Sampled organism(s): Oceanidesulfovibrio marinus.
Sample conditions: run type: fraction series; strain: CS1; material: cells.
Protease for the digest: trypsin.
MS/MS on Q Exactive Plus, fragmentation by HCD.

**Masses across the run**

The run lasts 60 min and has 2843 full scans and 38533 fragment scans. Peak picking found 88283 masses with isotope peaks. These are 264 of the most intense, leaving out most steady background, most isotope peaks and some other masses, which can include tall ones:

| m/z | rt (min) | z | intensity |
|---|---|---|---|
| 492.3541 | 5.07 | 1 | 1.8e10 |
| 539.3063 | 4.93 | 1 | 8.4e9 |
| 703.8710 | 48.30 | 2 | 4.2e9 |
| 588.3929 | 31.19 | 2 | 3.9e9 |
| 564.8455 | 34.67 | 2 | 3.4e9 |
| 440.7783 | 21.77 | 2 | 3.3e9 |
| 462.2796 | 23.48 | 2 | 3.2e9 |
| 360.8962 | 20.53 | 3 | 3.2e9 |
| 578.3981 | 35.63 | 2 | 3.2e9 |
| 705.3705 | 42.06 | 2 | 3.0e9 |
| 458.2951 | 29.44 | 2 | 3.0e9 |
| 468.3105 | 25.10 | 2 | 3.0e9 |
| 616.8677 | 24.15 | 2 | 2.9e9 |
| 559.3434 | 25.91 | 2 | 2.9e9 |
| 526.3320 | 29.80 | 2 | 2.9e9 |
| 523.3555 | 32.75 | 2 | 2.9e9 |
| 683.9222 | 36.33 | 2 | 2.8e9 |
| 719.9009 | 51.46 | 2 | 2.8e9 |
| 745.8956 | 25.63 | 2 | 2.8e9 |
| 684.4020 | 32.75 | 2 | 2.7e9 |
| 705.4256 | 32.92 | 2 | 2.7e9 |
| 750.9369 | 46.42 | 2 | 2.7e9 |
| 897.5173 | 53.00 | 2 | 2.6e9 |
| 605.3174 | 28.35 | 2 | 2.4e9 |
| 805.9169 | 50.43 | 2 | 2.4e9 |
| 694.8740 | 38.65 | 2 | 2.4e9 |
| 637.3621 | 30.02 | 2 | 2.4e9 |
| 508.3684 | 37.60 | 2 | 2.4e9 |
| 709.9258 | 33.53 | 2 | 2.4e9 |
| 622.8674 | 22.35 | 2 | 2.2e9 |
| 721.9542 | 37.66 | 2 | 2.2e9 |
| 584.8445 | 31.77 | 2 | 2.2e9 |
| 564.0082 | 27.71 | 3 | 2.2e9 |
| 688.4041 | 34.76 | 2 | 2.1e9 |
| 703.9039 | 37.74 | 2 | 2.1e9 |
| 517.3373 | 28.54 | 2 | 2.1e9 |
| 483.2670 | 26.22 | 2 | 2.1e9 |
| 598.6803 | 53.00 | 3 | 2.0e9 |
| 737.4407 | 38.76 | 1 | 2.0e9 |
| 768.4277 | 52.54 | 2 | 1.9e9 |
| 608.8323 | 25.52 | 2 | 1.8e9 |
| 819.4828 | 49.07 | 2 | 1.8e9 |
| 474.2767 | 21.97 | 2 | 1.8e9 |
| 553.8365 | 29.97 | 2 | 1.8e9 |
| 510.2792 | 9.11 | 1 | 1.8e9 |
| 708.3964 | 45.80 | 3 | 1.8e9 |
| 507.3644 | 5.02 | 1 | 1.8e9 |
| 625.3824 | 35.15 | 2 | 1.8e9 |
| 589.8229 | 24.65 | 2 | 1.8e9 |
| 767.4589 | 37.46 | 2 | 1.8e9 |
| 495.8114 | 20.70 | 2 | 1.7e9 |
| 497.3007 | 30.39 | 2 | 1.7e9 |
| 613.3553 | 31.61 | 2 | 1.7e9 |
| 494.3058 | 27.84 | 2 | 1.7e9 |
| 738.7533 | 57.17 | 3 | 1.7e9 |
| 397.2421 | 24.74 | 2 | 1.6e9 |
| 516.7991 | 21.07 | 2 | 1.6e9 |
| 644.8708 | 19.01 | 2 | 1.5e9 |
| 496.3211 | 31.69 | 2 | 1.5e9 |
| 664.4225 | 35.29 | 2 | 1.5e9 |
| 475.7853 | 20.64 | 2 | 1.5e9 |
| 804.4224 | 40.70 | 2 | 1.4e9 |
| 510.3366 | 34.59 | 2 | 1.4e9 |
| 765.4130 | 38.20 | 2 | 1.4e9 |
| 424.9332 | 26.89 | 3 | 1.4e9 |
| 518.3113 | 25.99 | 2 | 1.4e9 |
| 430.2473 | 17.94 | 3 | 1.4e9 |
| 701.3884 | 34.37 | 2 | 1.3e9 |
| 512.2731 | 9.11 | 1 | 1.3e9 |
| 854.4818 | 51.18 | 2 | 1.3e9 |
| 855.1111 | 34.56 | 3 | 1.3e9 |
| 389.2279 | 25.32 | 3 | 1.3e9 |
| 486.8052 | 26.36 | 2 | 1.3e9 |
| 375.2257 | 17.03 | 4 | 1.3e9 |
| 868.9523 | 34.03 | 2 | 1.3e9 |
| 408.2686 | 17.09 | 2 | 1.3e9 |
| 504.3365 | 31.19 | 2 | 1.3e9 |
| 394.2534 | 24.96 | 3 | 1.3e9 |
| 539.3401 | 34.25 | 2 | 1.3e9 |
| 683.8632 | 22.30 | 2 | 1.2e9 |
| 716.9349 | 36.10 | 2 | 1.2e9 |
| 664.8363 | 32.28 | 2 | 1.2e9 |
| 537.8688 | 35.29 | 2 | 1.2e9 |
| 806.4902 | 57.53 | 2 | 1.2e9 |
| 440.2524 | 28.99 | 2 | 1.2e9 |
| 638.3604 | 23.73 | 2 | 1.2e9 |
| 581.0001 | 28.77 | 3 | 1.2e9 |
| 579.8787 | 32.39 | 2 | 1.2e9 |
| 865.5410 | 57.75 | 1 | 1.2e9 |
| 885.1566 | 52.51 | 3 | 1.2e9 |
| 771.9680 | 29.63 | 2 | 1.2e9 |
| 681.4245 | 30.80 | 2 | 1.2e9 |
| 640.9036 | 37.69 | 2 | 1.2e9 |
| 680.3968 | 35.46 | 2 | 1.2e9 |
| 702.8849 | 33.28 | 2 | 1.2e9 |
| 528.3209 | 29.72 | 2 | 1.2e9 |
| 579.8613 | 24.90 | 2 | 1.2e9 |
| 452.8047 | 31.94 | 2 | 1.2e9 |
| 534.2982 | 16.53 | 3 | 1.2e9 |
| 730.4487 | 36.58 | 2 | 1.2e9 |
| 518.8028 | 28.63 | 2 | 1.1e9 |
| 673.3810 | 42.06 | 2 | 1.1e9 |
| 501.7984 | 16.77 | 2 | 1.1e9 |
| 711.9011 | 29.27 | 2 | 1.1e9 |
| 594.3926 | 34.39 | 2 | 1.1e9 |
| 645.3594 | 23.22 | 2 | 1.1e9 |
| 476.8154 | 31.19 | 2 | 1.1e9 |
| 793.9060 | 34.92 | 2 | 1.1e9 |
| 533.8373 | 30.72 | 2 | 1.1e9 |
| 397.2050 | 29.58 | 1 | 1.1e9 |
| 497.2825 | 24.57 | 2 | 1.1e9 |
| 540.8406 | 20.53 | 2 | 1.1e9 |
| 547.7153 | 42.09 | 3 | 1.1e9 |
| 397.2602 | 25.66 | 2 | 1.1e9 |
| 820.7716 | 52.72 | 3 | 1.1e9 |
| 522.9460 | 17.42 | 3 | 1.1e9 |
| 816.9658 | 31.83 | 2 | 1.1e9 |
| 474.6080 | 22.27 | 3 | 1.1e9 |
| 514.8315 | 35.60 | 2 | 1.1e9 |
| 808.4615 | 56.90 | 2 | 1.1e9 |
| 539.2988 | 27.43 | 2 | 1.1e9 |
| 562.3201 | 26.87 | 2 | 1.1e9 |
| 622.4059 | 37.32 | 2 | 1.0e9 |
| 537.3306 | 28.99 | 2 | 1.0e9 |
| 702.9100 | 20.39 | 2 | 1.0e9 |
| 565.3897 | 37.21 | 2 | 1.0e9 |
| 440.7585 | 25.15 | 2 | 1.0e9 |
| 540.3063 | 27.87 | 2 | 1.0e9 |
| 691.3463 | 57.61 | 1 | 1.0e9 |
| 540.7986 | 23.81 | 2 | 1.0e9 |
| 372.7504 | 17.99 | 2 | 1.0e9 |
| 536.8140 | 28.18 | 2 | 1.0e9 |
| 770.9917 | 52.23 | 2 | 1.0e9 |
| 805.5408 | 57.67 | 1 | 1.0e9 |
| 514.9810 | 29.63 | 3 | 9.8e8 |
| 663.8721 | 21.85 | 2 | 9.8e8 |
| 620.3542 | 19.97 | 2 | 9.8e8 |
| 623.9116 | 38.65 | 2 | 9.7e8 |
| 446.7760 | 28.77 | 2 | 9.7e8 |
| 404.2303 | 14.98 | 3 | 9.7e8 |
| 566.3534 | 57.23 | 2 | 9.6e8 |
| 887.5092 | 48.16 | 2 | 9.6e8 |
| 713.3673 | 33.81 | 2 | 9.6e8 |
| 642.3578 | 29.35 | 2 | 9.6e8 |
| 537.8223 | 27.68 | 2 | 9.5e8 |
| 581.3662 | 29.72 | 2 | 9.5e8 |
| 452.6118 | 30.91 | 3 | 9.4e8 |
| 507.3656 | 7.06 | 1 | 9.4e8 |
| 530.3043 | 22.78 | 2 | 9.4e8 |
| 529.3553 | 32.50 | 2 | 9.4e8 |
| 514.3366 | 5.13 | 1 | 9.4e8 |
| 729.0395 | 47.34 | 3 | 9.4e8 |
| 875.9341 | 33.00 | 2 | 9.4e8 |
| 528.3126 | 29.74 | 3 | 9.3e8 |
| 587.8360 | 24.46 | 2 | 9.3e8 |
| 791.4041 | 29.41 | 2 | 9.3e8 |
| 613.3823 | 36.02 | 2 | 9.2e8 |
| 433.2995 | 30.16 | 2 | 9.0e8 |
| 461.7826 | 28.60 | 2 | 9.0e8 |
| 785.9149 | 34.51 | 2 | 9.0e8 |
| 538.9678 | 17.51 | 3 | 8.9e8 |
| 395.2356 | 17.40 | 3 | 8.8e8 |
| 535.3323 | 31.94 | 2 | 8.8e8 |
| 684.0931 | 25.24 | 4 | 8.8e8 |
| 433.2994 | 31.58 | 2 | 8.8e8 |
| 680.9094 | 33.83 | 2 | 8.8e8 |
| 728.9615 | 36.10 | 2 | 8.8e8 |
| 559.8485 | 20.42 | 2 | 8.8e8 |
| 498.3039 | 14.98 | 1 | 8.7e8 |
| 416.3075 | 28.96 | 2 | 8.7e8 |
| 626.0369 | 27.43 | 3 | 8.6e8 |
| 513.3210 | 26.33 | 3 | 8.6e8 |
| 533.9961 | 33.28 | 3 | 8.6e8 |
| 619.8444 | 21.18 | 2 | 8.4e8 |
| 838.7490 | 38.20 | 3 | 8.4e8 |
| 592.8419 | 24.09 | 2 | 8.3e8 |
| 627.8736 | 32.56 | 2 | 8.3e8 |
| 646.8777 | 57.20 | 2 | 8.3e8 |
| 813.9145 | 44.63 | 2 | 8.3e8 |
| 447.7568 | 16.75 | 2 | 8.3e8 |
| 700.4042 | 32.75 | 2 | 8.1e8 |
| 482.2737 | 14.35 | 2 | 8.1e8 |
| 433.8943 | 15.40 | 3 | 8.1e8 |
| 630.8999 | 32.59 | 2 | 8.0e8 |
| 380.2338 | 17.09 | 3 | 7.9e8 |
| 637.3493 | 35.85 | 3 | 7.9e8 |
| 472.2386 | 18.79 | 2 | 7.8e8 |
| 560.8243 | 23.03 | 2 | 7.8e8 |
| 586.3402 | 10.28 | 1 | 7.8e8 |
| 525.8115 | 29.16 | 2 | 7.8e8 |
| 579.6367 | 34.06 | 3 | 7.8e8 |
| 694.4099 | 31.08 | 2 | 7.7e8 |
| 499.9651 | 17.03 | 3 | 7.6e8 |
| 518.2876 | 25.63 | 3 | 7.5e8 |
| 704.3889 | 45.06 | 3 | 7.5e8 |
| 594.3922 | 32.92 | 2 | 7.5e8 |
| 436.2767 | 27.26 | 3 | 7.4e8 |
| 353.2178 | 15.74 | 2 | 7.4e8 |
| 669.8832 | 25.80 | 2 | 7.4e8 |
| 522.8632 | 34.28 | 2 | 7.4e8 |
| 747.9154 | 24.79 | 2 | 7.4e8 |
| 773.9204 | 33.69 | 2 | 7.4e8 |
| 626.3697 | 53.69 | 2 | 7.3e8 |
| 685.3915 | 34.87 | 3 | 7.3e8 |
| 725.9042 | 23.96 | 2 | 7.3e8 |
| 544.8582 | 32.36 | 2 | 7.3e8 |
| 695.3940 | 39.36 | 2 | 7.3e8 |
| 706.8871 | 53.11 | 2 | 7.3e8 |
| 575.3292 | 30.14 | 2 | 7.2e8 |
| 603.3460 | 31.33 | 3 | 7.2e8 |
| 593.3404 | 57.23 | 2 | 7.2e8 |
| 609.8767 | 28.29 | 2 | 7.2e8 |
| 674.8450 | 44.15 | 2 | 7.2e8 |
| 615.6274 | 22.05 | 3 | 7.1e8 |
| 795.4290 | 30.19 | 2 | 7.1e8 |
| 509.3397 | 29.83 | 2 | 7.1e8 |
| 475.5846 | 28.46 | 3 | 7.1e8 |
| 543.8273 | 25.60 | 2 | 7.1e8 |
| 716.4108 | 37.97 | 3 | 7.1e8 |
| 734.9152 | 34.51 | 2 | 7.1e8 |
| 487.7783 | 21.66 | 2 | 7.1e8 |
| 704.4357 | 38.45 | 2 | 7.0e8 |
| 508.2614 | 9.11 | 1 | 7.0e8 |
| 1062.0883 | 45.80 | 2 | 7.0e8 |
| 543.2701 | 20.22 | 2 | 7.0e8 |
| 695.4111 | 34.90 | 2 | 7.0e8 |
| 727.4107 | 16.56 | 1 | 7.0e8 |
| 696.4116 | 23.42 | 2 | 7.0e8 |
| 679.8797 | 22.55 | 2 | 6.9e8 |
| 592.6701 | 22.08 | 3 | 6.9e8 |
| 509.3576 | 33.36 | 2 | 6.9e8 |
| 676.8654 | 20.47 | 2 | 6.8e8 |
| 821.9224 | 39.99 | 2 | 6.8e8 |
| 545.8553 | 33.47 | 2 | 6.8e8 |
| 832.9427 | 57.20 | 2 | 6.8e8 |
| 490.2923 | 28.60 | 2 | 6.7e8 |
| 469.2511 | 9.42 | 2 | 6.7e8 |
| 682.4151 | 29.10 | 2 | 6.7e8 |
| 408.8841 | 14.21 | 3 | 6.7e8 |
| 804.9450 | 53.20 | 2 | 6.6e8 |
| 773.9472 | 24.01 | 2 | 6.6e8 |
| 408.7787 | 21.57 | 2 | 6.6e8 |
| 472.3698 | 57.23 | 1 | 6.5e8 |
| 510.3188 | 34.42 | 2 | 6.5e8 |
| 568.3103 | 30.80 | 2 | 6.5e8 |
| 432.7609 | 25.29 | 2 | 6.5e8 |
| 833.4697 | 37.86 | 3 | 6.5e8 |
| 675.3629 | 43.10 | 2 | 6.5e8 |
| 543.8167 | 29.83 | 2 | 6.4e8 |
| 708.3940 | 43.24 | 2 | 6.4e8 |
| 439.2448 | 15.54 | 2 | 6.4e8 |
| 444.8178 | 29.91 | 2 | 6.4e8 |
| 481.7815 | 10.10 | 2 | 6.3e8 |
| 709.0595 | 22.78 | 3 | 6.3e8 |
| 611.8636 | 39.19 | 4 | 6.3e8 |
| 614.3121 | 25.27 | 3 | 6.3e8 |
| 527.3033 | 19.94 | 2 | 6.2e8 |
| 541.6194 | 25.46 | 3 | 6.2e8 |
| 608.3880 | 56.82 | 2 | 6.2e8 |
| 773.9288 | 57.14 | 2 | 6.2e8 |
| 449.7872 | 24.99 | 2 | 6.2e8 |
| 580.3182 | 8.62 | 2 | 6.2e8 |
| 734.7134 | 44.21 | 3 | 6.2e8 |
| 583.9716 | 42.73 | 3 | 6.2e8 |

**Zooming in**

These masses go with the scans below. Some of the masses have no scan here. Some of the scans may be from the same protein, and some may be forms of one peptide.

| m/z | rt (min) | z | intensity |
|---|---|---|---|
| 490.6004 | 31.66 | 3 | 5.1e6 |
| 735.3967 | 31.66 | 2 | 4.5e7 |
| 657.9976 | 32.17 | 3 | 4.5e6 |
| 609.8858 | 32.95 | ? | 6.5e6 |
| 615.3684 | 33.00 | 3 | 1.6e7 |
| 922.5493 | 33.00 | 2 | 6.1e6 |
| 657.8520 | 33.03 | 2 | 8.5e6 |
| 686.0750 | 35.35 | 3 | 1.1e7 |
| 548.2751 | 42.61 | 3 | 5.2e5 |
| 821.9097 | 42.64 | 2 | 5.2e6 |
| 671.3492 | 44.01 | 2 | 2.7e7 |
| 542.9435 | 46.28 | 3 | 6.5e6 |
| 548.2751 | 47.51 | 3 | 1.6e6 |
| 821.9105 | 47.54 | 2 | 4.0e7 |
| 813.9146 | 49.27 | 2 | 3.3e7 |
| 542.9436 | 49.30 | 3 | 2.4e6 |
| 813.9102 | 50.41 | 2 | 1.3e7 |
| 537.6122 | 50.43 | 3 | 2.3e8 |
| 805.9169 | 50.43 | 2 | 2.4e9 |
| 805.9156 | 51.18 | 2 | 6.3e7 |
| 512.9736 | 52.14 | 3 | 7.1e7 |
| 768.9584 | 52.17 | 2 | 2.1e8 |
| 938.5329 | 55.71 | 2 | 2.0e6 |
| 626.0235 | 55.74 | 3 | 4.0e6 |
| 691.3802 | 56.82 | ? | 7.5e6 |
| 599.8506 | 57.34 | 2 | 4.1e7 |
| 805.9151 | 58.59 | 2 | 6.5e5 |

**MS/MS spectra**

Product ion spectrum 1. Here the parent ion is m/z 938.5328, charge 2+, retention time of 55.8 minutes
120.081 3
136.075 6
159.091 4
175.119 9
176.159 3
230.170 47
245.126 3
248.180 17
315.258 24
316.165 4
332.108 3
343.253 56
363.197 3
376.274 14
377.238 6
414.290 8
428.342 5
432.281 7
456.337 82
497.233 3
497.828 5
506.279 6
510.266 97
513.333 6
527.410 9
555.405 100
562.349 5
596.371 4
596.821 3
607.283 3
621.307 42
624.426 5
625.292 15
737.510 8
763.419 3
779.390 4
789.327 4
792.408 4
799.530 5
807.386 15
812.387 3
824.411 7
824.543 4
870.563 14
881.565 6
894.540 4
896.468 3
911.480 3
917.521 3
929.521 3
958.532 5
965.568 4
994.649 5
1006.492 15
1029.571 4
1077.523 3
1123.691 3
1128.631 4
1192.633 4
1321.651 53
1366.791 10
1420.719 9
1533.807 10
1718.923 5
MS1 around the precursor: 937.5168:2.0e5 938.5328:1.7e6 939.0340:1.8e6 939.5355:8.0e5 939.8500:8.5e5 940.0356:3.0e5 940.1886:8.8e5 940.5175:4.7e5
Marked peaks:
175.119	y1
363.197	y3
510.266	y4
625.292	y5
1006.492	y10
1077.523	y11
1321.651	y13
1420.719	y14
1533.807	y15
343.253	b1
456.337	b2
555.405	b3
799.530	b5
870.563	b6
1366.791	b12
245.126	y2-NH3
607.283	y5-H2O
315.258	a1
428.342	a2
527.410	a3
929.521	prec-H2O^2+
316.165	int. PFA
497.233	int. PGGAVD
120.081	immonium F
230.170	intact tag
Match: (tmt)-IIVPFAPGGAVDFTSR (99%)
Further peaks fit a co-eluting peptide: (tmt)-LAPLLSGLESDEAVYAGLQM(ox)HK(tmt), charge 3, m/z 939.52; its peaks: y1 376.274, b2 414.290, y2 513.333, b4 624.426, b5 737.510, b6 824.543, b7 881.565, y6 958.532, b8 994.649, y7 1029.571, b9 1123.691, y8 1192.633

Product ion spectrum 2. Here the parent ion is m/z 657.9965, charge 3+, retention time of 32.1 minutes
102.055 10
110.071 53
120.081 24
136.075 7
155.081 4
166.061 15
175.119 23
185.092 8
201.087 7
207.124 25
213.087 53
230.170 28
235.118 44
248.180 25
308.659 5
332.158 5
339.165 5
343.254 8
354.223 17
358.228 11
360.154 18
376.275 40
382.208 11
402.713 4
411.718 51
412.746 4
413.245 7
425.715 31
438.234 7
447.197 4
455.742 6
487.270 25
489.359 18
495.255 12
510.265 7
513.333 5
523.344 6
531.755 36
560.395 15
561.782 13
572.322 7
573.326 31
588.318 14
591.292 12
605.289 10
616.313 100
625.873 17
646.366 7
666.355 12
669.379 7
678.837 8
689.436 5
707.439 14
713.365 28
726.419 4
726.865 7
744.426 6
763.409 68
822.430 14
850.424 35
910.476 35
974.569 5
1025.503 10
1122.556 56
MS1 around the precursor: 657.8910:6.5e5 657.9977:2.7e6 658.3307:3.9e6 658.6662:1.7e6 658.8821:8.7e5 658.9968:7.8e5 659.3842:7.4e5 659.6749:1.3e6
Marked peaks:
175.119	y1
510.265	y4
666.355	y6
763.409	y7
382.208	y7^2+
910.476	y8
455.742	y8^2+
1025.503	y9
1122.556	y10
561.782	y10^2+
678.837	y12^2+
358.228	b1
487.270	b2
616.313	b3
713.365	b4
850.424	b5
425.715	b5^2+
531.755	b7^2+
605.289	b8^2+
588.318	a3
822.430	a5
155.081	int. PG
185.092	int. PD-CO
207.124	int. PH-CO
213.087	int. PD
235.118	int. PH
360.154	int. PDF
447.197	int. PHPD
102.055	immonium E
110.071	immonium H
120.081	immonium F
230.170	intact tag
Match: (tmt)-QEEPHPDFPGVSTFR (99%)

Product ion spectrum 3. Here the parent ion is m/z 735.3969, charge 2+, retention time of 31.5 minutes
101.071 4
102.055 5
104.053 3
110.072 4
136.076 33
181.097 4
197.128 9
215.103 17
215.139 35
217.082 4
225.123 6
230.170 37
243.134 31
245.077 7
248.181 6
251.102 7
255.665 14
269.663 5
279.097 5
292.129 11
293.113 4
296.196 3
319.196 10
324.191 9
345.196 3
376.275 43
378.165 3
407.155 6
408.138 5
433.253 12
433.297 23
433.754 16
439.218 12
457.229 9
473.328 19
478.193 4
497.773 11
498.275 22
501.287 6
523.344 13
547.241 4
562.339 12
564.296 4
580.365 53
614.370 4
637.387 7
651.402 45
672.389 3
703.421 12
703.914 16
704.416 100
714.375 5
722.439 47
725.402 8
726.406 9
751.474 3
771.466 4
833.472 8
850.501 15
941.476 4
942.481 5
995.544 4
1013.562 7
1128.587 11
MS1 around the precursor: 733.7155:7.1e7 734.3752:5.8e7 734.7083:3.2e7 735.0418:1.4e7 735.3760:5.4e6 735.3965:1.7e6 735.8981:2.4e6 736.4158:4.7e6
Marked peaks:
376.275	y1
523.344	y2
580.365	y3
651.402	y4
722.439	y5
850.501	y6
1013.562	y7
1128.587	y8
243.134	b2
457.229	b4
833.472	y6-NH3
225.123	b2-H2O
324.191	b3-H2O
439.218	b4-H2O
102.055	a1
215.139	a2
215.103	int. VD
251.102	int. DY-CO
279.097	int. DY
292.129	int. YQ
378.165	int. VDY
407.155	int. DYQ
478.193	int. DYQA
101.071	immonium Q
136.076	immonium Y
230.170	intact tag
Match: EIVDYQAAGFK(tmt) (99%)

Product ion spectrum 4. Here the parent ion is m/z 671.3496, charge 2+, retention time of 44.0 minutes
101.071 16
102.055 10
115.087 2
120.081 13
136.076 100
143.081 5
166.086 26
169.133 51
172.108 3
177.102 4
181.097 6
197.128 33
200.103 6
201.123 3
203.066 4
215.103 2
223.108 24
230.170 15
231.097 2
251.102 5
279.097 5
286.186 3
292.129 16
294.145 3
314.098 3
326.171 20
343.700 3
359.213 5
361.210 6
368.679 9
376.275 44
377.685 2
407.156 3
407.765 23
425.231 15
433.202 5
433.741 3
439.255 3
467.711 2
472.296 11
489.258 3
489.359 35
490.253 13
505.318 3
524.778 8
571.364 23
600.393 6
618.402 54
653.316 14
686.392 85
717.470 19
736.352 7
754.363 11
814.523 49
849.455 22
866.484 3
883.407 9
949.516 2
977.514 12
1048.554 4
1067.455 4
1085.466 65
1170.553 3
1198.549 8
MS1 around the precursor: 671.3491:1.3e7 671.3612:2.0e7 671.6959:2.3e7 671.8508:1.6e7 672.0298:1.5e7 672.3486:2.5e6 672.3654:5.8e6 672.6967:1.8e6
Marked peaks:
166.086	y1
223.108	y2
294.145	y3
359.213	b1
472.296	b2
571.364	b3
686.392	b4
849.455	b5
977.514	b6
1048.554	b7
949.516	a6
200.103	int. AAG
407.156	int. DYQ
101.071	immonium Q
102.055	immonium E
120.081	immonium F
136.076	immonium Y
230.170	intact tag
Match: (tmt)-EIVDYQAAGF (99%)

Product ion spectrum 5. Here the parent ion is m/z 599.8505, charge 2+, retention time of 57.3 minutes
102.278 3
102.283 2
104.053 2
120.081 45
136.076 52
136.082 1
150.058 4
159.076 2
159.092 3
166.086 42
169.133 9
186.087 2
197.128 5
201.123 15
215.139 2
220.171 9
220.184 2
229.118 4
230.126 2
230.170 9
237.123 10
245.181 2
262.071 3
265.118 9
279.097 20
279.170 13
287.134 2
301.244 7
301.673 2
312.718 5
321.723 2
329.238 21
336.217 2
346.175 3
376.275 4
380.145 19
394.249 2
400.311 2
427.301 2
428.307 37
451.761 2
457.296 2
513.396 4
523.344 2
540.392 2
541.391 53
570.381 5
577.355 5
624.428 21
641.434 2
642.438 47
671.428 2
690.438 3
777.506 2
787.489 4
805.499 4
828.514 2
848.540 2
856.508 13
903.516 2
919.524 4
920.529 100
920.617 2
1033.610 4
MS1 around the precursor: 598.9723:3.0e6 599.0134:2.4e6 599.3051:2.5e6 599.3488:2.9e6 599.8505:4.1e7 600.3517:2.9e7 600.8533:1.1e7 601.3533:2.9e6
Marked peaks:
166.086	y1
279.170	y2
329.238	b1
428.307	b2
541.391	b3
642.438	b4
805.499	b5
920.529	b6
1033.610	b7
624.428	b4-H2O
787.489	b5-H2O
301.244	a1
400.311	a2
513.396	a3
777.506	a5
197.128	int. IT-H2O
201.123	int. DL-CO
215.139	int. IT
229.118	int. DL
237.123	int. TY-CO
265.118	int. TY
279.097	int. YD
380.145	int. TYD
120.081	immonium F
136.076	immonium Y
230.170	intact tag
Match: (tmt)-VVITYDLF (99%)

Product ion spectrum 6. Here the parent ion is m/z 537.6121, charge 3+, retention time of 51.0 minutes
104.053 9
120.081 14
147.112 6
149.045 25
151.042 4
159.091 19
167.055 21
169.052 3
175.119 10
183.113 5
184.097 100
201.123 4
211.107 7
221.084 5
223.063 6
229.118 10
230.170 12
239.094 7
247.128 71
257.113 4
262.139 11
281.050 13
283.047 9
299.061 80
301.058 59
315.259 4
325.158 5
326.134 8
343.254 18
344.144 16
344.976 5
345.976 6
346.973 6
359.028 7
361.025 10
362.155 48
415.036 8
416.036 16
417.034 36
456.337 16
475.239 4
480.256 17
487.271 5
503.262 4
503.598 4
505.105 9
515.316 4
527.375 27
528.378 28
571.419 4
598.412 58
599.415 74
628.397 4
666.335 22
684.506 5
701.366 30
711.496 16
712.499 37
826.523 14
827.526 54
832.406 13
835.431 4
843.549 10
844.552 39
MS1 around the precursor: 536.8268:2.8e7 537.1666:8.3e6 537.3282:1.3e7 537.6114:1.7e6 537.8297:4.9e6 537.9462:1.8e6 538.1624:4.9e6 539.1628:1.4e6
Marked peaks:
175.119	y1
480.256	y4
666.335	y5
487.271	b3
701.366	b5
832.406	b6
325.158	y5-NH3^2+
104.053	immonium M
120.081	immonium F
159.091	immonium W
230.170	intact tag
Match: (tmt)-EAGVDMLWGTFR (90%)

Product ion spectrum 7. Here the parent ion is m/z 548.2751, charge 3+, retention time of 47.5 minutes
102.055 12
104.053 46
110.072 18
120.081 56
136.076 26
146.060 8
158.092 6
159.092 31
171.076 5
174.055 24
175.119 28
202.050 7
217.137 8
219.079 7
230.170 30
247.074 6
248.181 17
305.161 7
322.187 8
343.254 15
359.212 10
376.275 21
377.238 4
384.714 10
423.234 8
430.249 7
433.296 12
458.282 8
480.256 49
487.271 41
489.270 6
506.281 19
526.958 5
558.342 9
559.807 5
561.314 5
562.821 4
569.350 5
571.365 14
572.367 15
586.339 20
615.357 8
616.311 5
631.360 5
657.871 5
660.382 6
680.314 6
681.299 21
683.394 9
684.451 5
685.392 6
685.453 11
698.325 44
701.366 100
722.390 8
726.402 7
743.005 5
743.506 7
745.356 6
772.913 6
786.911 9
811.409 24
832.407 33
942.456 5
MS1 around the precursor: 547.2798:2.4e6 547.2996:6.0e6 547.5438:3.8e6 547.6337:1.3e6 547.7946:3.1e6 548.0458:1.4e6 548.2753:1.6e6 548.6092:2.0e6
Compared with scan 6, this peptide measures about 31.99 Da heavier. Recurring here: scan 6's b3, b5, b6, y1 and y4. Moved by the same mass: scan 6's y5 to 698.325.
Marked peaks:
175.119	y1
322.187	y2
423.234	y3
480.256	y4
698.325	y5
811.409	y6
942.456	y7
359.212	b1
430.249	b2
487.271	b3
586.339	b4
701.366	b5
832.407	b6
158.092	y1-NH3
305.161	y2-NH3
680.314	y5-H2O
681.299	y5-NH3
558.342	a4
219.079	int. DM-CO
247.074	int. DM
102.055	immonium E
104.053	immonium M
120.081	immonium F
159.092	immonium W
230.170	intact tag
Match: (tmt)-EAGVDMLW(diox)GTFR (90%)

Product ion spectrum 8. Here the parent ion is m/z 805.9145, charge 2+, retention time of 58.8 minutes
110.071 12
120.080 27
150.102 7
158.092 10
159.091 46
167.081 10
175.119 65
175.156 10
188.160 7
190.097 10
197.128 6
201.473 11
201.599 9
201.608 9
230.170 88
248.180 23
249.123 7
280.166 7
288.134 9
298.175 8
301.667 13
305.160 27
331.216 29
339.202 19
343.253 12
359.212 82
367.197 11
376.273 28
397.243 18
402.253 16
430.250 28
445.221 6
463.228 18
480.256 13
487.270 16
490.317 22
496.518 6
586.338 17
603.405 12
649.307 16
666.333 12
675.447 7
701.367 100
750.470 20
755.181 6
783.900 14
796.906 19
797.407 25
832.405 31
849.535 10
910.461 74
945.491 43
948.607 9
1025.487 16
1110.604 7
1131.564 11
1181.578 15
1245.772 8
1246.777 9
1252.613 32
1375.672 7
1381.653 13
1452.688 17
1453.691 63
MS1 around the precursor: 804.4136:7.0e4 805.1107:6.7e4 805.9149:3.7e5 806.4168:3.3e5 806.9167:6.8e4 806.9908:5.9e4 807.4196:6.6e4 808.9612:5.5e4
Same neutral mass as scan 6, in a different charge state, but 8 min later. The peaks in common include scan 6's b3, b5, b6, y1, y4 and y5.
Marked peaks:
175.119	y1
480.256	y4
666.333	y5
910.461	y7
1025.487	y8
1181.578	y10
1252.613	y11
359.212	b1
430.250	b2
487.270	b3
586.338	b4
701.367	b5
832.405	b6
945.491	b7
1131.564	b8
158.092	y1-NH3
305.160	y2-NH3
463.228	y4-NH3
649.307	y5-NH3
331.216	a1
402.253	a2
796.906	prec-H2O^2+
797.407	prec-NH3^2+
249.123	int. TF
120.080	immonium F
159.091	immonium W
230.170	intact tag
Match: (tmt)-EAGVDMLWGTFR (99%)

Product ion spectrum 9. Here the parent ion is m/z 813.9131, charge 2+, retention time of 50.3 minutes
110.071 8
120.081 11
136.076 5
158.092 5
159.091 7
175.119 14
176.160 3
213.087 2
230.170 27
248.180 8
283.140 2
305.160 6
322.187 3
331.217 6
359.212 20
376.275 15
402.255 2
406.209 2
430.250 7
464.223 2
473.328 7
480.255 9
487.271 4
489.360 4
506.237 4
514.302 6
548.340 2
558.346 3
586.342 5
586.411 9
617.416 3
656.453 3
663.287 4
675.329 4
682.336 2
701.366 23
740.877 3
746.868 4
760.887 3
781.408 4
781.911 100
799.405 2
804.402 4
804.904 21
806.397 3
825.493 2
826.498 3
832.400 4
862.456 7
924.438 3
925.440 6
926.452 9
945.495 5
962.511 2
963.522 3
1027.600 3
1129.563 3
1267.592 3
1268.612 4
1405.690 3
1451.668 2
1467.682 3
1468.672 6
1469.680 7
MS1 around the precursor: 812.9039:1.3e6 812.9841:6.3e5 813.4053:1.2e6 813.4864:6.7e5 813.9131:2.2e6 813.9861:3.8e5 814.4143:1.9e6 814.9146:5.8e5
Relative to scan 6, the neutral mass is about 16.00 Da heavier. The peaks in common include scan 6's b3, b5, b6, y1 and y4. Shifted by that mass: scan 6's y5 to 682.336.
Marked peaks:
175.119	y1
322.187	y2
480.255	y4
682.336	y5
926.452	y7
1268.612	y11
359.212	b1
430.250	b2
487.271	b3
586.342	b4
701.366	b5
832.400	b6
945.495	b7
158.092	y1-NH3
305.160	y2-NH3
406.209	y3-NH3
1129.563	b8-H2O
331.217	a1
402.255	a2
558.346	a4
804.904	prec-H2O^2+
120.081	immonium F
159.091	immonium W
230.170	intact tag
Match: (tmt)-EAGVDMLW(ox)GTFR (70%) or (tmt)-EAGVDM(ox)LWGTFR (30%)

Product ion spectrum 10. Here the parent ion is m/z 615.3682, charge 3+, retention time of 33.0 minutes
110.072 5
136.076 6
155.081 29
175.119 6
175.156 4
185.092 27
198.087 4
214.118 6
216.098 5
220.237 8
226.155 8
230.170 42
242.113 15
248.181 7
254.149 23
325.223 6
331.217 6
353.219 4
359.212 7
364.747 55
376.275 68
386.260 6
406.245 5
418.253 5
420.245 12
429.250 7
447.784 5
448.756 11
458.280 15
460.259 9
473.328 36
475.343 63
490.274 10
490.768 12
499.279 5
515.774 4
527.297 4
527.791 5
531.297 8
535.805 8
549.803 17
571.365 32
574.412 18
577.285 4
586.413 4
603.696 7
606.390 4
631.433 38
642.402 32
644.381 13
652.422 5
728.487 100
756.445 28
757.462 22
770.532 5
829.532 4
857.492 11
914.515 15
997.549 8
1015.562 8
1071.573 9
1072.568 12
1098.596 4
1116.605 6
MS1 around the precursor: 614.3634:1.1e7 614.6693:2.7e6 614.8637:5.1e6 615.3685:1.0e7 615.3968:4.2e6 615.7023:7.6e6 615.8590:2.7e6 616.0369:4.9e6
Marked peaks:
376.275	y1
475.343	y2
574.412	y3
631.433	y4
728.487	y5
364.747	y5^2+
829.532	y6
359.212	b1
458.280	b2
571.365	b3
642.402	b4
756.445	b5
857.492	b6
914.515	b7
1015.562	b8
1116.605	b9
997.549	b8-H2O
1098.596	b9-H2O
331.217	a1
155.081	int. PG
198.087	int. NT-H2O
216.098	int. NT
254.149	int. PGV
353.219	int. PGVV
230.170	intact tag
Match: (tmt)-EVLANTGTTPGVVK(tmt) (99%)
Further peaks fit a co-eluting peptide: (tmt)-TEALLPK(tmt), charge 2, m/z 615.40; its peaks: b2 460.259, y2 473.328, b3 531.297, y3 586.413, b4 644.381, b5 757.462, y5 770.532

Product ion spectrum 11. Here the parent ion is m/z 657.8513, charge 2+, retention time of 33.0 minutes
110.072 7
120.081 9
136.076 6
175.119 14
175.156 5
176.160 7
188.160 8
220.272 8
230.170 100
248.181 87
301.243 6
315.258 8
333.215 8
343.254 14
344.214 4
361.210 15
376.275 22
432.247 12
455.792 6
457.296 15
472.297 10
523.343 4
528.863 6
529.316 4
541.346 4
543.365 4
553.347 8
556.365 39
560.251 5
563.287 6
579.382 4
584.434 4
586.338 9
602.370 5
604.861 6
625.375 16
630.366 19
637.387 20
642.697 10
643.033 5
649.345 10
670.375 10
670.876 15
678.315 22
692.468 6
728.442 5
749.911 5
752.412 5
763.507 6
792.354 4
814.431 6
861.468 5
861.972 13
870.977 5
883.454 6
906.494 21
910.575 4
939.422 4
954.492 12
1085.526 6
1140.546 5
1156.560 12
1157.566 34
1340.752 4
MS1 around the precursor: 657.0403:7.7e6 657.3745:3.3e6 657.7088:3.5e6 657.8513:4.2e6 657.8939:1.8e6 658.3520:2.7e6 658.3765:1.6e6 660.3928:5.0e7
Marked peaks:
376.275	y1
523.343	y2
637.387	y3
752.412	y4
883.454	y5
954.492	y6
361.210	b1
432.247	b2
563.287	b3
678.315	b4
792.354	b5
939.422	b6
333.215	a1
120.081	immonium F
230.170	intact tag
Match: (tmt)-MAMDNFK(tmt) (99%)

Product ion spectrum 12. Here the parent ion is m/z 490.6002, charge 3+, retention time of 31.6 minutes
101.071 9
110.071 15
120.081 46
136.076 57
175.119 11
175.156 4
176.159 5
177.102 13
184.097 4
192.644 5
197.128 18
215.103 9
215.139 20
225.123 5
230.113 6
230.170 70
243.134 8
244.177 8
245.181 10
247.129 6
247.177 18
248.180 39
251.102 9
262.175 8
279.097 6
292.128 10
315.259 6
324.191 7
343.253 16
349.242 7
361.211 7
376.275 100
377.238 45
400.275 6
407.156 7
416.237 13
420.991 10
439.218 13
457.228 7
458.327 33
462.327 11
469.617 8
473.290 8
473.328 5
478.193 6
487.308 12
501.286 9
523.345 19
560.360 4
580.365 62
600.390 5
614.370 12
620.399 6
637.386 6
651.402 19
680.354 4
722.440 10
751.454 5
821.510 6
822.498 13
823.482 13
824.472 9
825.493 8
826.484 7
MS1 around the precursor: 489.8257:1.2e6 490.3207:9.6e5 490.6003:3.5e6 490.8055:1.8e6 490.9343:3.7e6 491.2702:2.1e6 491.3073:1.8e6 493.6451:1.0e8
Same neutral mass as scan 3, in a different charge state and at about the same time. The peaks in common include scan 3's b2, b4, y1, y2, y3, y4 and y5.
Marked peaks:
376.275	y1
523.345	y2
262.175	y2^2+
580.365	y3
651.402	y4
722.440	y5
243.134	b2
457.228	b4
225.123	b2-H2O
324.191	b3-H2O
439.218	b4-H2O
215.139	a2
407.156	int. DYQ
478.193	int. DYQA
101.071	immonium Q
120.081	immonium F
136.076	immonium Y
230.170	intact tag
Match: EIVDYQAAGFK(tmt) (99%)

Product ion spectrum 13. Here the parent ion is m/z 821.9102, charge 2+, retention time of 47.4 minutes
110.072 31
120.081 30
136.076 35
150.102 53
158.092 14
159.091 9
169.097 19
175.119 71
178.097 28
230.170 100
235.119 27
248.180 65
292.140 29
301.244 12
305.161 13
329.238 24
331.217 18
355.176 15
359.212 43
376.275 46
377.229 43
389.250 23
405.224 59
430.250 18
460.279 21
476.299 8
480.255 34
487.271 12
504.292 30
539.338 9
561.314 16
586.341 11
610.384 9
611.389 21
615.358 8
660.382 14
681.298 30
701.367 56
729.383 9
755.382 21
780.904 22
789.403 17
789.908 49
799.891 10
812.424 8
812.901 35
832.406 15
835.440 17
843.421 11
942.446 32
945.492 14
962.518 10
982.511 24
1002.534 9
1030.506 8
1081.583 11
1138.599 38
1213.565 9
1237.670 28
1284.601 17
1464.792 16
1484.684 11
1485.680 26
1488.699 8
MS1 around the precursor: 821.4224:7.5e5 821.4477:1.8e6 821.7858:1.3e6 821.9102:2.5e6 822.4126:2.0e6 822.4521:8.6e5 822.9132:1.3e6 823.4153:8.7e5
The same neutral mass as scan 7, in a different charge state and at about the same time. Shared peaks include that scan's b2, b3, b4, b5, b6, y1, y4 and y7.
Marked peaks:
175.119	y1
480.255	y4
942.446	y7
1213.565	y10
1284.601	y11
359.212	b1
430.250	b2
487.271	b3
586.341	b4
701.367	b5
832.406	b6
945.492	b7
158.092	y1-NH3
305.161	y2-NH3
405.224	y3-H2O
681.298	y5-NH3
331.217	a1
812.901	prec-H2O^2+
120.081	immonium F
159.091	immonium W
230.170	intact tag
Match: (tmt)-EAGVDMLW(diox)GTFR (90%)

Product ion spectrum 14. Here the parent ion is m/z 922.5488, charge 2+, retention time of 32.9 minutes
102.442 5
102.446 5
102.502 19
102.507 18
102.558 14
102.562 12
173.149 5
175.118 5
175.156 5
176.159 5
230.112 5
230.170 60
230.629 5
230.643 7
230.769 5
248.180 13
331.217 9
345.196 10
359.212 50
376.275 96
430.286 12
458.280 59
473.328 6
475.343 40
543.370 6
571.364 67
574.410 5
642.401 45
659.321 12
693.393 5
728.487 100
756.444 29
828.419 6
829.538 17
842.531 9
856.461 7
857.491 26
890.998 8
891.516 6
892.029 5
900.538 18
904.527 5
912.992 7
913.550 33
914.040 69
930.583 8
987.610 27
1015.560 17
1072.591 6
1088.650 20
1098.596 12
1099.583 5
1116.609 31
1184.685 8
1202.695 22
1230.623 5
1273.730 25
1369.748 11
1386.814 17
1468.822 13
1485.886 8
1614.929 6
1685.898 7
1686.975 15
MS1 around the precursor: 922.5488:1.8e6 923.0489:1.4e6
The same neutral mass as scan 10, in a different charge state and at about the same time. Shared peaks include that scan's b6, b8, b9, y1, y2, y3, y5 and y6.
Marked peaks:
376.275	y1
475.343	y2
574.410	y3
728.487	y5
829.538	y6
930.583	y7
987.610	y8
1088.650	y9
1202.695	y10
1273.730	y11
1386.814	y12
1485.886	y13
359.212	b1
458.280	b2
571.364	b3
642.401	b4
756.444	b5
857.491	b6
1015.560	b8
1116.609	b9
1369.748	b12
1468.822	b13
1184.685	y10-H2O
1098.596	b9-H2O
1099.583	b9-NH3
331.217	a1
430.286	a2
543.370	a3
913.550	prec-H2O^2+
914.040	prec-NH3^2+
230.170	intact tag
Match: (tmt)-EVLANTGTTPGVVK(tmt) (99%)

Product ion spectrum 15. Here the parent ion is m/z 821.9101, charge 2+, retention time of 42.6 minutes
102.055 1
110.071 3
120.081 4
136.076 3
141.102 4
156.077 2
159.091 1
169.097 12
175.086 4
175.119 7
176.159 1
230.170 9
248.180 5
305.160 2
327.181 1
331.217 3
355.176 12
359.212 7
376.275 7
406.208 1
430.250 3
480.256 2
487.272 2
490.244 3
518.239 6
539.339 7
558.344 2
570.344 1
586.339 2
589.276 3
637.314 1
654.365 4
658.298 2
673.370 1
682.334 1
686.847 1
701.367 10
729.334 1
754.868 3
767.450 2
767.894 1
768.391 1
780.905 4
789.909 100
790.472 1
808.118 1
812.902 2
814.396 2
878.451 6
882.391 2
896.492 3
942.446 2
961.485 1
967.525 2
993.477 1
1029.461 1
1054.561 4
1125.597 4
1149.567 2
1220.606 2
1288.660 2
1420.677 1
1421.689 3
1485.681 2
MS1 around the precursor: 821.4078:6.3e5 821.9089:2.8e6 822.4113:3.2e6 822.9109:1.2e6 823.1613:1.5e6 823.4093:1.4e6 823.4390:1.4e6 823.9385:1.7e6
Compared with scan 6, this peptide measures about 31.99 Da heavier. The peaks in common include that scan's b3, b5, y1 and y4.
Marked peaks:
175.119	y1
480.256	y4
682.334	y5
942.446	y7
359.212	b1
430.250	b2
487.272	b3
586.339	b4
701.367	b5
961.485	b7
305.160	y2-NH3
406.208	y3-NH3
878.451	y7-CH4SO
993.477	y8-CH4SO
1149.567	y10-CH4SO
1220.606	y11-CH4SO
331.217	a1
558.344	a4
673.370	a5
789.909	prec-CH4SO^2+
812.902	prec-H2O^2+
102.055	immonium E
120.081	immonium F
159.091	immonium W
230.170	intact tag
Match: (tmt)-EAGVDM(ox)LW(ox)GTFR (90%)

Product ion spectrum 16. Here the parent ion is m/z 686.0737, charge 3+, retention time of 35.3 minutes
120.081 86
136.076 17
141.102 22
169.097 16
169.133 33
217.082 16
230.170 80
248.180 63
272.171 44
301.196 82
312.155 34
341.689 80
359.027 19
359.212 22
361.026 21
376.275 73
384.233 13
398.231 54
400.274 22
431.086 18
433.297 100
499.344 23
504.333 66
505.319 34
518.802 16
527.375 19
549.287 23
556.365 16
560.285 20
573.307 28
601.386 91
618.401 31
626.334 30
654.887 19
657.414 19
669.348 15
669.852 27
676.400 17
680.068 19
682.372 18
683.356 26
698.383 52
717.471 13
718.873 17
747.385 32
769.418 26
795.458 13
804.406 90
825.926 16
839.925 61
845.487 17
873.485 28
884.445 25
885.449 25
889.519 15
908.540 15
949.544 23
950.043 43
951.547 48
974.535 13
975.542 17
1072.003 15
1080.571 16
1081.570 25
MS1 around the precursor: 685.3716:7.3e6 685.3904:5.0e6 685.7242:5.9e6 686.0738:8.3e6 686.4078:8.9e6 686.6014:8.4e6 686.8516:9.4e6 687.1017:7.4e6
Marked peaks:
376.275	y1
359.212	b1
680.068	prec-H2O^3+
120.081	immonium F
136.076	immonium Y
230.170	intact tag
Match: (tmt)-EIVDYQAAGFK(tmt)K(tmt) (60%) or none of these (40%)
Further peaks fit a co-eluting peptide: (tmt)-VTHDLIQEGDVIEK(tmt), charge 3, m/z 685.39; its peaks: y2 505.319, y3 618.401, b4 682.372, y4 717.471, b5 795.458, y6 889.519, b6 908.540

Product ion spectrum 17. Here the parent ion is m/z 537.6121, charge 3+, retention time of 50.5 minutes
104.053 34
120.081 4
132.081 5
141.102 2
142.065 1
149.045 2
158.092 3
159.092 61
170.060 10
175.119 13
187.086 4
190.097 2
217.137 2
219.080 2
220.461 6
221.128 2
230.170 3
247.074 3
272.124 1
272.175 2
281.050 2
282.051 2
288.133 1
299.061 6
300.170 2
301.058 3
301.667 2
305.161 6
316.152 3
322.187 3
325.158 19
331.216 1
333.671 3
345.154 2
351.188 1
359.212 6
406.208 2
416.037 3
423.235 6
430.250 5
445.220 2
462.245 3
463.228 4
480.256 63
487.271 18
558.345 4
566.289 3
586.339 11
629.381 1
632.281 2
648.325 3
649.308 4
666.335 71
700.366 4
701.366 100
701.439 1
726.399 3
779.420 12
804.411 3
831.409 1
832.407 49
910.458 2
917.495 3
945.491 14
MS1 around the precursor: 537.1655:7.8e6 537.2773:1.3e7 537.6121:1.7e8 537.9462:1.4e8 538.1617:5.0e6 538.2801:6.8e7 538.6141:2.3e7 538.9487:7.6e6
The same precursor as scan 6. Recurring here: scan 6's b3, b5, b6, y1, y4 and y5.
Marked peaks:
175.119	y1
322.187	y2
423.235	y3
480.256	y4
666.335	y5
333.671	y5^2+
779.420	y6
910.458	y7
359.212	b1
430.250	b2
487.271	b3
586.339	b4
701.366	b5
832.407	b6
945.491	b7
158.092	y1-NH3
305.161	y2-NH3
406.208	y3-NH3
462.245	y4-H2O
463.228	y4-NH3
648.325	y5-H2O
649.308	y5-NH3
325.158	y5-NH3^2+
331.216	a1
558.345	a4
804.411	a6
917.495	a7
219.080	int. DM-CO
247.074	int. DM
272.124	int. GVD
272.175	int. LW-CO
300.170	int. LW
345.154	int. WGT
104.053	immonium M
120.081	immonium F
159.092	immonium W
230.170	intact tag
Match: (tmt)-EAGVDMLWGTFR (99%)

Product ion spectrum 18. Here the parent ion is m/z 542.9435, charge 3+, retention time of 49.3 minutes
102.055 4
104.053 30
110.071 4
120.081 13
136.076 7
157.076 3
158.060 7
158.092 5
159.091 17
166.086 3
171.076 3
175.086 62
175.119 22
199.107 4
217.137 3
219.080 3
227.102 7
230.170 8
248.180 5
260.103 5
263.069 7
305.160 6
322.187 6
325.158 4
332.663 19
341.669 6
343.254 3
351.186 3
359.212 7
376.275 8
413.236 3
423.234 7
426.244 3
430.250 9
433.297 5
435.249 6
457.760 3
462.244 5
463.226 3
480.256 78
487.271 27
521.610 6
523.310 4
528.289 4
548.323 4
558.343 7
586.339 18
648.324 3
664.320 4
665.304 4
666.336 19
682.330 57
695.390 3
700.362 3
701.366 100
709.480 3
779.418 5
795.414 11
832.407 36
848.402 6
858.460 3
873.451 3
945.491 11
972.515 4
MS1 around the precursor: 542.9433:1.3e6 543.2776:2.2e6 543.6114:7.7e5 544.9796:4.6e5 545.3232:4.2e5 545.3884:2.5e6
Against scan 15, this peptide measures about 16.00 Da lighter. Shared peaks include that scan's b1, b2, b3, b4, b5, y1, y4 and y5. Moved by the same mass: that scan's b7 to 945.491.
Marked peaks:
175.119	y1
322.187	y2
423.234	y3
480.256	y4
682.330	y5
341.669	y5^2+
795.414	y6
359.212	b1
430.250	b2
487.271	b3
586.339	b4
701.366	b5
832.407	b6
945.491	b7
158.092	y1-NH3
305.160	y2-NH3
462.244	y4-H2O
463.226	y4-NH3
664.320	y5-H2O
665.304	y5-NH3
332.663	y5-H2O^2+
558.343	a4
260.103	int. W(ox)G
102.055	immonium E
104.053	immonium M
120.081	immonium F
159.091	immonium W
230.170	intact tag
Match: (tmt)-EAGVDMLW(ox)GTFR (85%) or (tmt)-EAGVDM(ox)LWGTFR (15%)

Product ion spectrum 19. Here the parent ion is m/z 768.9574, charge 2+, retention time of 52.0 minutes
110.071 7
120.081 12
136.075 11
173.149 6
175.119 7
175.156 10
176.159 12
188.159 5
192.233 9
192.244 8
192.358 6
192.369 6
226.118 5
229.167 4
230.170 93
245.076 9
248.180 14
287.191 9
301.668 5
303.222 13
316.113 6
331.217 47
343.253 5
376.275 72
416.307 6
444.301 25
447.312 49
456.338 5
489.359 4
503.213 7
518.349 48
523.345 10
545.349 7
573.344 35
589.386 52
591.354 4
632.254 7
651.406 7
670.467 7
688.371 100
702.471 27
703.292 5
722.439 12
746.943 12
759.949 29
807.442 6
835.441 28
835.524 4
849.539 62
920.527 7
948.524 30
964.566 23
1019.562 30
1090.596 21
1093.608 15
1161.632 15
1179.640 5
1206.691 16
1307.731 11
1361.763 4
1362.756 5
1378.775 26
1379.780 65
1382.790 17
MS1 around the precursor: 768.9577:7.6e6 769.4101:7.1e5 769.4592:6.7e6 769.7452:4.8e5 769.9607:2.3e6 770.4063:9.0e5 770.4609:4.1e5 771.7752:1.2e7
Marked peaks:
376.275	y1
447.312	y2
518.349	y3
589.386	y4
702.471	y5
849.539	y6
964.566	y7
1093.608	y8
1206.691	y9
331.217	b1
444.301	b2
573.344	b3
688.371	b4
835.441	b5
948.524	b6
1019.562	b7
1090.596	b8
1161.632	b9
303.222	a1
416.307	a2
545.349	a3
807.442	a5
920.527	a6
759.949	prec-H2O^2+
245.076	int. ED
120.081	immonium F
230.170	intact tag
Match: (tmt)-TLEDFLAAAK(tmt) (99%)

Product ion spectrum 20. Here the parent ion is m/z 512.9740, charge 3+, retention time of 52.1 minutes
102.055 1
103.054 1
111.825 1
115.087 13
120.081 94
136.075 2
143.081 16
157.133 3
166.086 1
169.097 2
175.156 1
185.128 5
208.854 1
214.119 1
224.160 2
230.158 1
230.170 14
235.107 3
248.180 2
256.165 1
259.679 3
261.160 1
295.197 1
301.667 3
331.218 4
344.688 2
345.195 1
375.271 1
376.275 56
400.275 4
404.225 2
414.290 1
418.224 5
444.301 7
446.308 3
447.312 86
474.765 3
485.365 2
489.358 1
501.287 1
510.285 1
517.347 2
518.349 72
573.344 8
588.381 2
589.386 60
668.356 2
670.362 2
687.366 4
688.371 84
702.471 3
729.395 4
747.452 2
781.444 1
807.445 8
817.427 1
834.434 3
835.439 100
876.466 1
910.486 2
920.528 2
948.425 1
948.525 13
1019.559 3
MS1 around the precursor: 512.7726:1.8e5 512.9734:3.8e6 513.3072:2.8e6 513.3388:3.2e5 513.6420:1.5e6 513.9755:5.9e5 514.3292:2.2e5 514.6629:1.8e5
The same neutral mass as scan 19, at another charge and at about the same time. The peaks in common include scan 19's b5, b6, b7, y1, y2, y3, y4 and y5.
Marked peaks:
376.275	y1
447.312	y2
224.160	y2^2+
518.349	y3
259.679	y3^2+
589.386	y4
295.197	y4^2+
702.471	y5
331.218	b1
444.301	b2
573.344	b3
688.371	b4
835.439	b5
948.525	b6
1019.559	b7
670.362	b4-H2O
817.427	b5-H2O
807.445	a5
920.528	a6
115.087	int. AA-CO
143.081	int. AA
157.133	int. LA-CO
185.128	int. LA
214.119	int. AAA
256.165	int. LAA
261.160	int. FL
102.055	immonium E
120.081	immonium F
230.170	intact tag
Match: (tmt)-TLEDFLAAAK(tmt) (99%)

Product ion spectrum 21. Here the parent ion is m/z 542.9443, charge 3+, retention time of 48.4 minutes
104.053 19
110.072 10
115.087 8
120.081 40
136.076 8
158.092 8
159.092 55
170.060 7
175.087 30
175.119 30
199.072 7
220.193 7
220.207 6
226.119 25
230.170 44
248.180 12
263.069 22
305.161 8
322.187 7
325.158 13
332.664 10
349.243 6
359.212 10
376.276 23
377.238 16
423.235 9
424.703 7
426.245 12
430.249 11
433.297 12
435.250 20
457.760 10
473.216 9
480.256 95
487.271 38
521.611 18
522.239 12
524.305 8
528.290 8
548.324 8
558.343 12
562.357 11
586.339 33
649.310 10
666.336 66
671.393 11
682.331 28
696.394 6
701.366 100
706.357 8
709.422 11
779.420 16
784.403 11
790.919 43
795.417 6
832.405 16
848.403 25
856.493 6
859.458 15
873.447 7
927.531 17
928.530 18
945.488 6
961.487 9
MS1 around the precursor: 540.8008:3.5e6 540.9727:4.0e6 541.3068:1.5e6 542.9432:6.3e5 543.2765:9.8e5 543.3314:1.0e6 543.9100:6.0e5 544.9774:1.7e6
The same precursor as scan 18. A modification may sit on another residue here, which would move the fragments between the two sites. Shared peaks include scan 18's b2, b3, b4, b5, y1, y2, y3 and y4.
Marked peaks:
175.119	y1
322.187	y2
423.235	y3
480.256	y4
666.336	y5
779.420	y6
359.212	b1
430.249	b2
487.271	b3
586.339	b4
701.366	b5
848.403	b6
961.487	b7
158.092	y1-NH3
305.161	y2-NH3
649.310	y5-NH3
325.158	y5-NH3^2+
784.403	b6-CH4SO
558.343	a4
521.611	prec-CH4SO^3+
263.069	int. DM(ox)
104.053	immonium M
120.081	immonium F
159.092	immonium W
230.170	intact tag
Match: (tmt)-EAGVDM(ox)LWGTFR (99%)

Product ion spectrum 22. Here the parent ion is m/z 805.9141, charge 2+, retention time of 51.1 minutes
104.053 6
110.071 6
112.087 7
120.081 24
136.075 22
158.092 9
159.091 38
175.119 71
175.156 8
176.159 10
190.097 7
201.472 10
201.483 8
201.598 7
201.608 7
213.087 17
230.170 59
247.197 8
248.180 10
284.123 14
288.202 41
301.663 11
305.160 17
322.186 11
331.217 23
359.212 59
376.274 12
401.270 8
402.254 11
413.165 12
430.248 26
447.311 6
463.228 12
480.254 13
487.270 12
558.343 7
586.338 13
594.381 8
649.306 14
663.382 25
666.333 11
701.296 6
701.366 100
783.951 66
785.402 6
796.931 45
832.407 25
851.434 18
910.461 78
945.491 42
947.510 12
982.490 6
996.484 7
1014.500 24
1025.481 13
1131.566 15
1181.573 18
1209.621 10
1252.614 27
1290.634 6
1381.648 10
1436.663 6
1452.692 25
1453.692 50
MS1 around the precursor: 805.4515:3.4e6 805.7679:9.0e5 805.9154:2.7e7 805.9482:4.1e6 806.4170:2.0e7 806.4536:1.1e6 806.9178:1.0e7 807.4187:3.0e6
The same precursor as scan 8, but 8 min earlier. The peaks in common include scan 8's b8, y1, y4, y5, y7, y8, y10 and y11.
Marked peaks:
175.119	y1
322.186	y2
480.254	y4
666.333	y5
910.461	y7
1025.481	y8
1181.573	y10
1252.614	y11
359.212	b1
430.248	b2
487.270	b3
586.338	b4
701.366	b5
832.407	b6
945.491	b7
1131.566	b8
158.092	y1-NH3
305.160	y2-NH3
463.228	y4-NH3
649.306	y5-NH3
331.217	a1
402.254	a2
558.343	a4
104.053	immonium M
112.087	immonium R-NH3
120.081	immonium F
159.091	immonium W
230.170	intact tag
Match: (tmt)-EAGVDMLWGTFR (99%)

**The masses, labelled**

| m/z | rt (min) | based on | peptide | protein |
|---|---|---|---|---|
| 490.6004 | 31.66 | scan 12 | EIVDYQAAGFK(tmt) | Tripartite tricarboxylate transporter substrate binding protein (A0A6P1ZQS4) |
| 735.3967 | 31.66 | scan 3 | EIVDYQAAGFK(tmt) | Tripartite tricarboxylate transporter substrate binding protein (A0A6P1ZQS4) |
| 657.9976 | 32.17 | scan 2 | (tmt)-QEEPHPDFPGVSTFR | Tripartite tricarboxylate transporter substrate binding protein (A0A6P1ZQS4) |
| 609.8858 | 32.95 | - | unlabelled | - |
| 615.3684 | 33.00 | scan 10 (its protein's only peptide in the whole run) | (tmt)-EVLANTGTTPGVVK(tmt) | Asp/Glu/hydantoin racemase (A0A6P1ZKF1) (rests on one peptide) |
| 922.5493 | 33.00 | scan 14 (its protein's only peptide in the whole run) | (tmt)-EVLANTGTTPGVVK(tmt) | Asp/Glu/hydantoin racemase (A0A6P1ZKF1) (rests on one peptide) |
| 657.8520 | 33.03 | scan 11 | (tmt)-MAMDNFK(tmt) | Lipoprotein (A0A6P1ZEJ6) |
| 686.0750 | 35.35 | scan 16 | (tmt)-EIVDYQAAGFK(tmt)K(tmt) (uncertain) | Tripartite tricarboxylate transporter substrate binding protein (A0A6P1ZQS4), if the peptide is right |
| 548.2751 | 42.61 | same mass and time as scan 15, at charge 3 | (tmt)-EAGVDM(ox)LW(ox)GTFR | Tripartite tricarboxylate transporter substrate binding protein (A0A6P1ZQS4) |
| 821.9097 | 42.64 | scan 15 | (tmt)-EAGVDM(ox)LW(ox)GTFR | Tripartite tricarboxylate transporter substrate binding protein (A0A6P1ZQS4) |
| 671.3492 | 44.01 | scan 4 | (tmt)-EIVDYQAAGF | Tripartite tricarboxylate transporter substrate binding protein (A0A6P1ZQS4) |
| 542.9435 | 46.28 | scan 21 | (tmt)-EAGVDM(ox)LWGTFR | Tripartite tricarboxylate transporter substrate binding protein (A0A6P1ZQS4) |
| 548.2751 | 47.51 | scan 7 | (tmt)-EAGVDMLW(diox)GTFR | Tripartite tricarboxylate transporter substrate binding protein (A0A6P1ZQS4) |
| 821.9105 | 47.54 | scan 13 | (tmt)-EAGVDMLW(diox)GTFR | Tripartite tricarboxylate transporter substrate binding protein (A0A6P1ZQS4) |
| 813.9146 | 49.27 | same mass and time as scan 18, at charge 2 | (tmt)-EAGVDMLW(ox)GTFR (site uncertain) | Tripartite tricarboxylate transporter substrate binding protein (A0A6P1ZQS4) |
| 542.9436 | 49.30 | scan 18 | (tmt)-EAGVDMLW(ox)GTFR (site uncertain) | Tripartite tricarboxylate transporter substrate binding protein (A0A6P1ZQS4) |
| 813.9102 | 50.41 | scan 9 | (tmt)-EAGVDMLW(ox)GTFR (site uncertain) | Tripartite tricarboxylate transporter substrate binding protein (A0A6P1ZQS4) |
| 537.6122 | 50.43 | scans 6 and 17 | (tmt)-EAGVDMLWGTFR | Tripartite tricarboxylate transporter substrate binding protein (A0A6P1ZQS4) |
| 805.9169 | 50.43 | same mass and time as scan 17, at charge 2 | (tmt)-EAGVDMLWGTFR | Tripartite tricarboxylate transporter substrate binding protein (A0A6P1ZQS4) |
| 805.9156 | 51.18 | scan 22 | (tmt)-EAGVDMLWGTFR | Tripartite tricarboxylate transporter substrate binding protein (A0A6P1ZQS4) |
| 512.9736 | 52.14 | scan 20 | (tmt)-TLEDFLAAAK(tmt) | Tripartite tricarboxylate transporter substrate binding protein (A0A6P1ZQS4) |
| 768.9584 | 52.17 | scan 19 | (tmt)-TLEDFLAAAK(tmt) | Tripartite tricarboxylate transporter substrate binding protein (A0A6P1ZQS4) |
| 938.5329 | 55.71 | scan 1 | (tmt)-IIVPFAPGGAVDFTSR | Tripartite tricarboxylate transporter substrate binding protein (A0A6P1ZQS4) |
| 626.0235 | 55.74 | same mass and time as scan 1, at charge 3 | (tmt)-IIVPFAPGGAVDFTSR | Tripartite tricarboxylate transporter substrate binding protein (A0A6P1ZQS4) |
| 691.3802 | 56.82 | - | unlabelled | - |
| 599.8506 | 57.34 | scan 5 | (tmt)-VVITYDLF | Lipoprotein (A0A6P1ZEJ6) |
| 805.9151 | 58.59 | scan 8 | (tmt)-EAGVDMLWGTFR | Tripartite tricarboxylate transporter substrate binding protein (A0A6P1ZQS4) |

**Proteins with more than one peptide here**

- Scans 1, 2, 3, 4, 6, 7, 8, 9, 12, 13, 15, 17, 18, 19, 20, 21 and 22: 6 peptides of Tripartite tricarboxylate transporter substrate binding protein (DQK91_02585, A0A6P1ZQS4). These scans cover residues 34-49, 137-146, 222-248 and 259-269 of its 316 residues. Scan 16 may belong here too.
- Scans 5 and 11: 2 peptides of Lipoprotein (DQK91_13625, A0A6P1ZEJ6). These scans cover residues 100-107 and 202-208 of its 214 residues.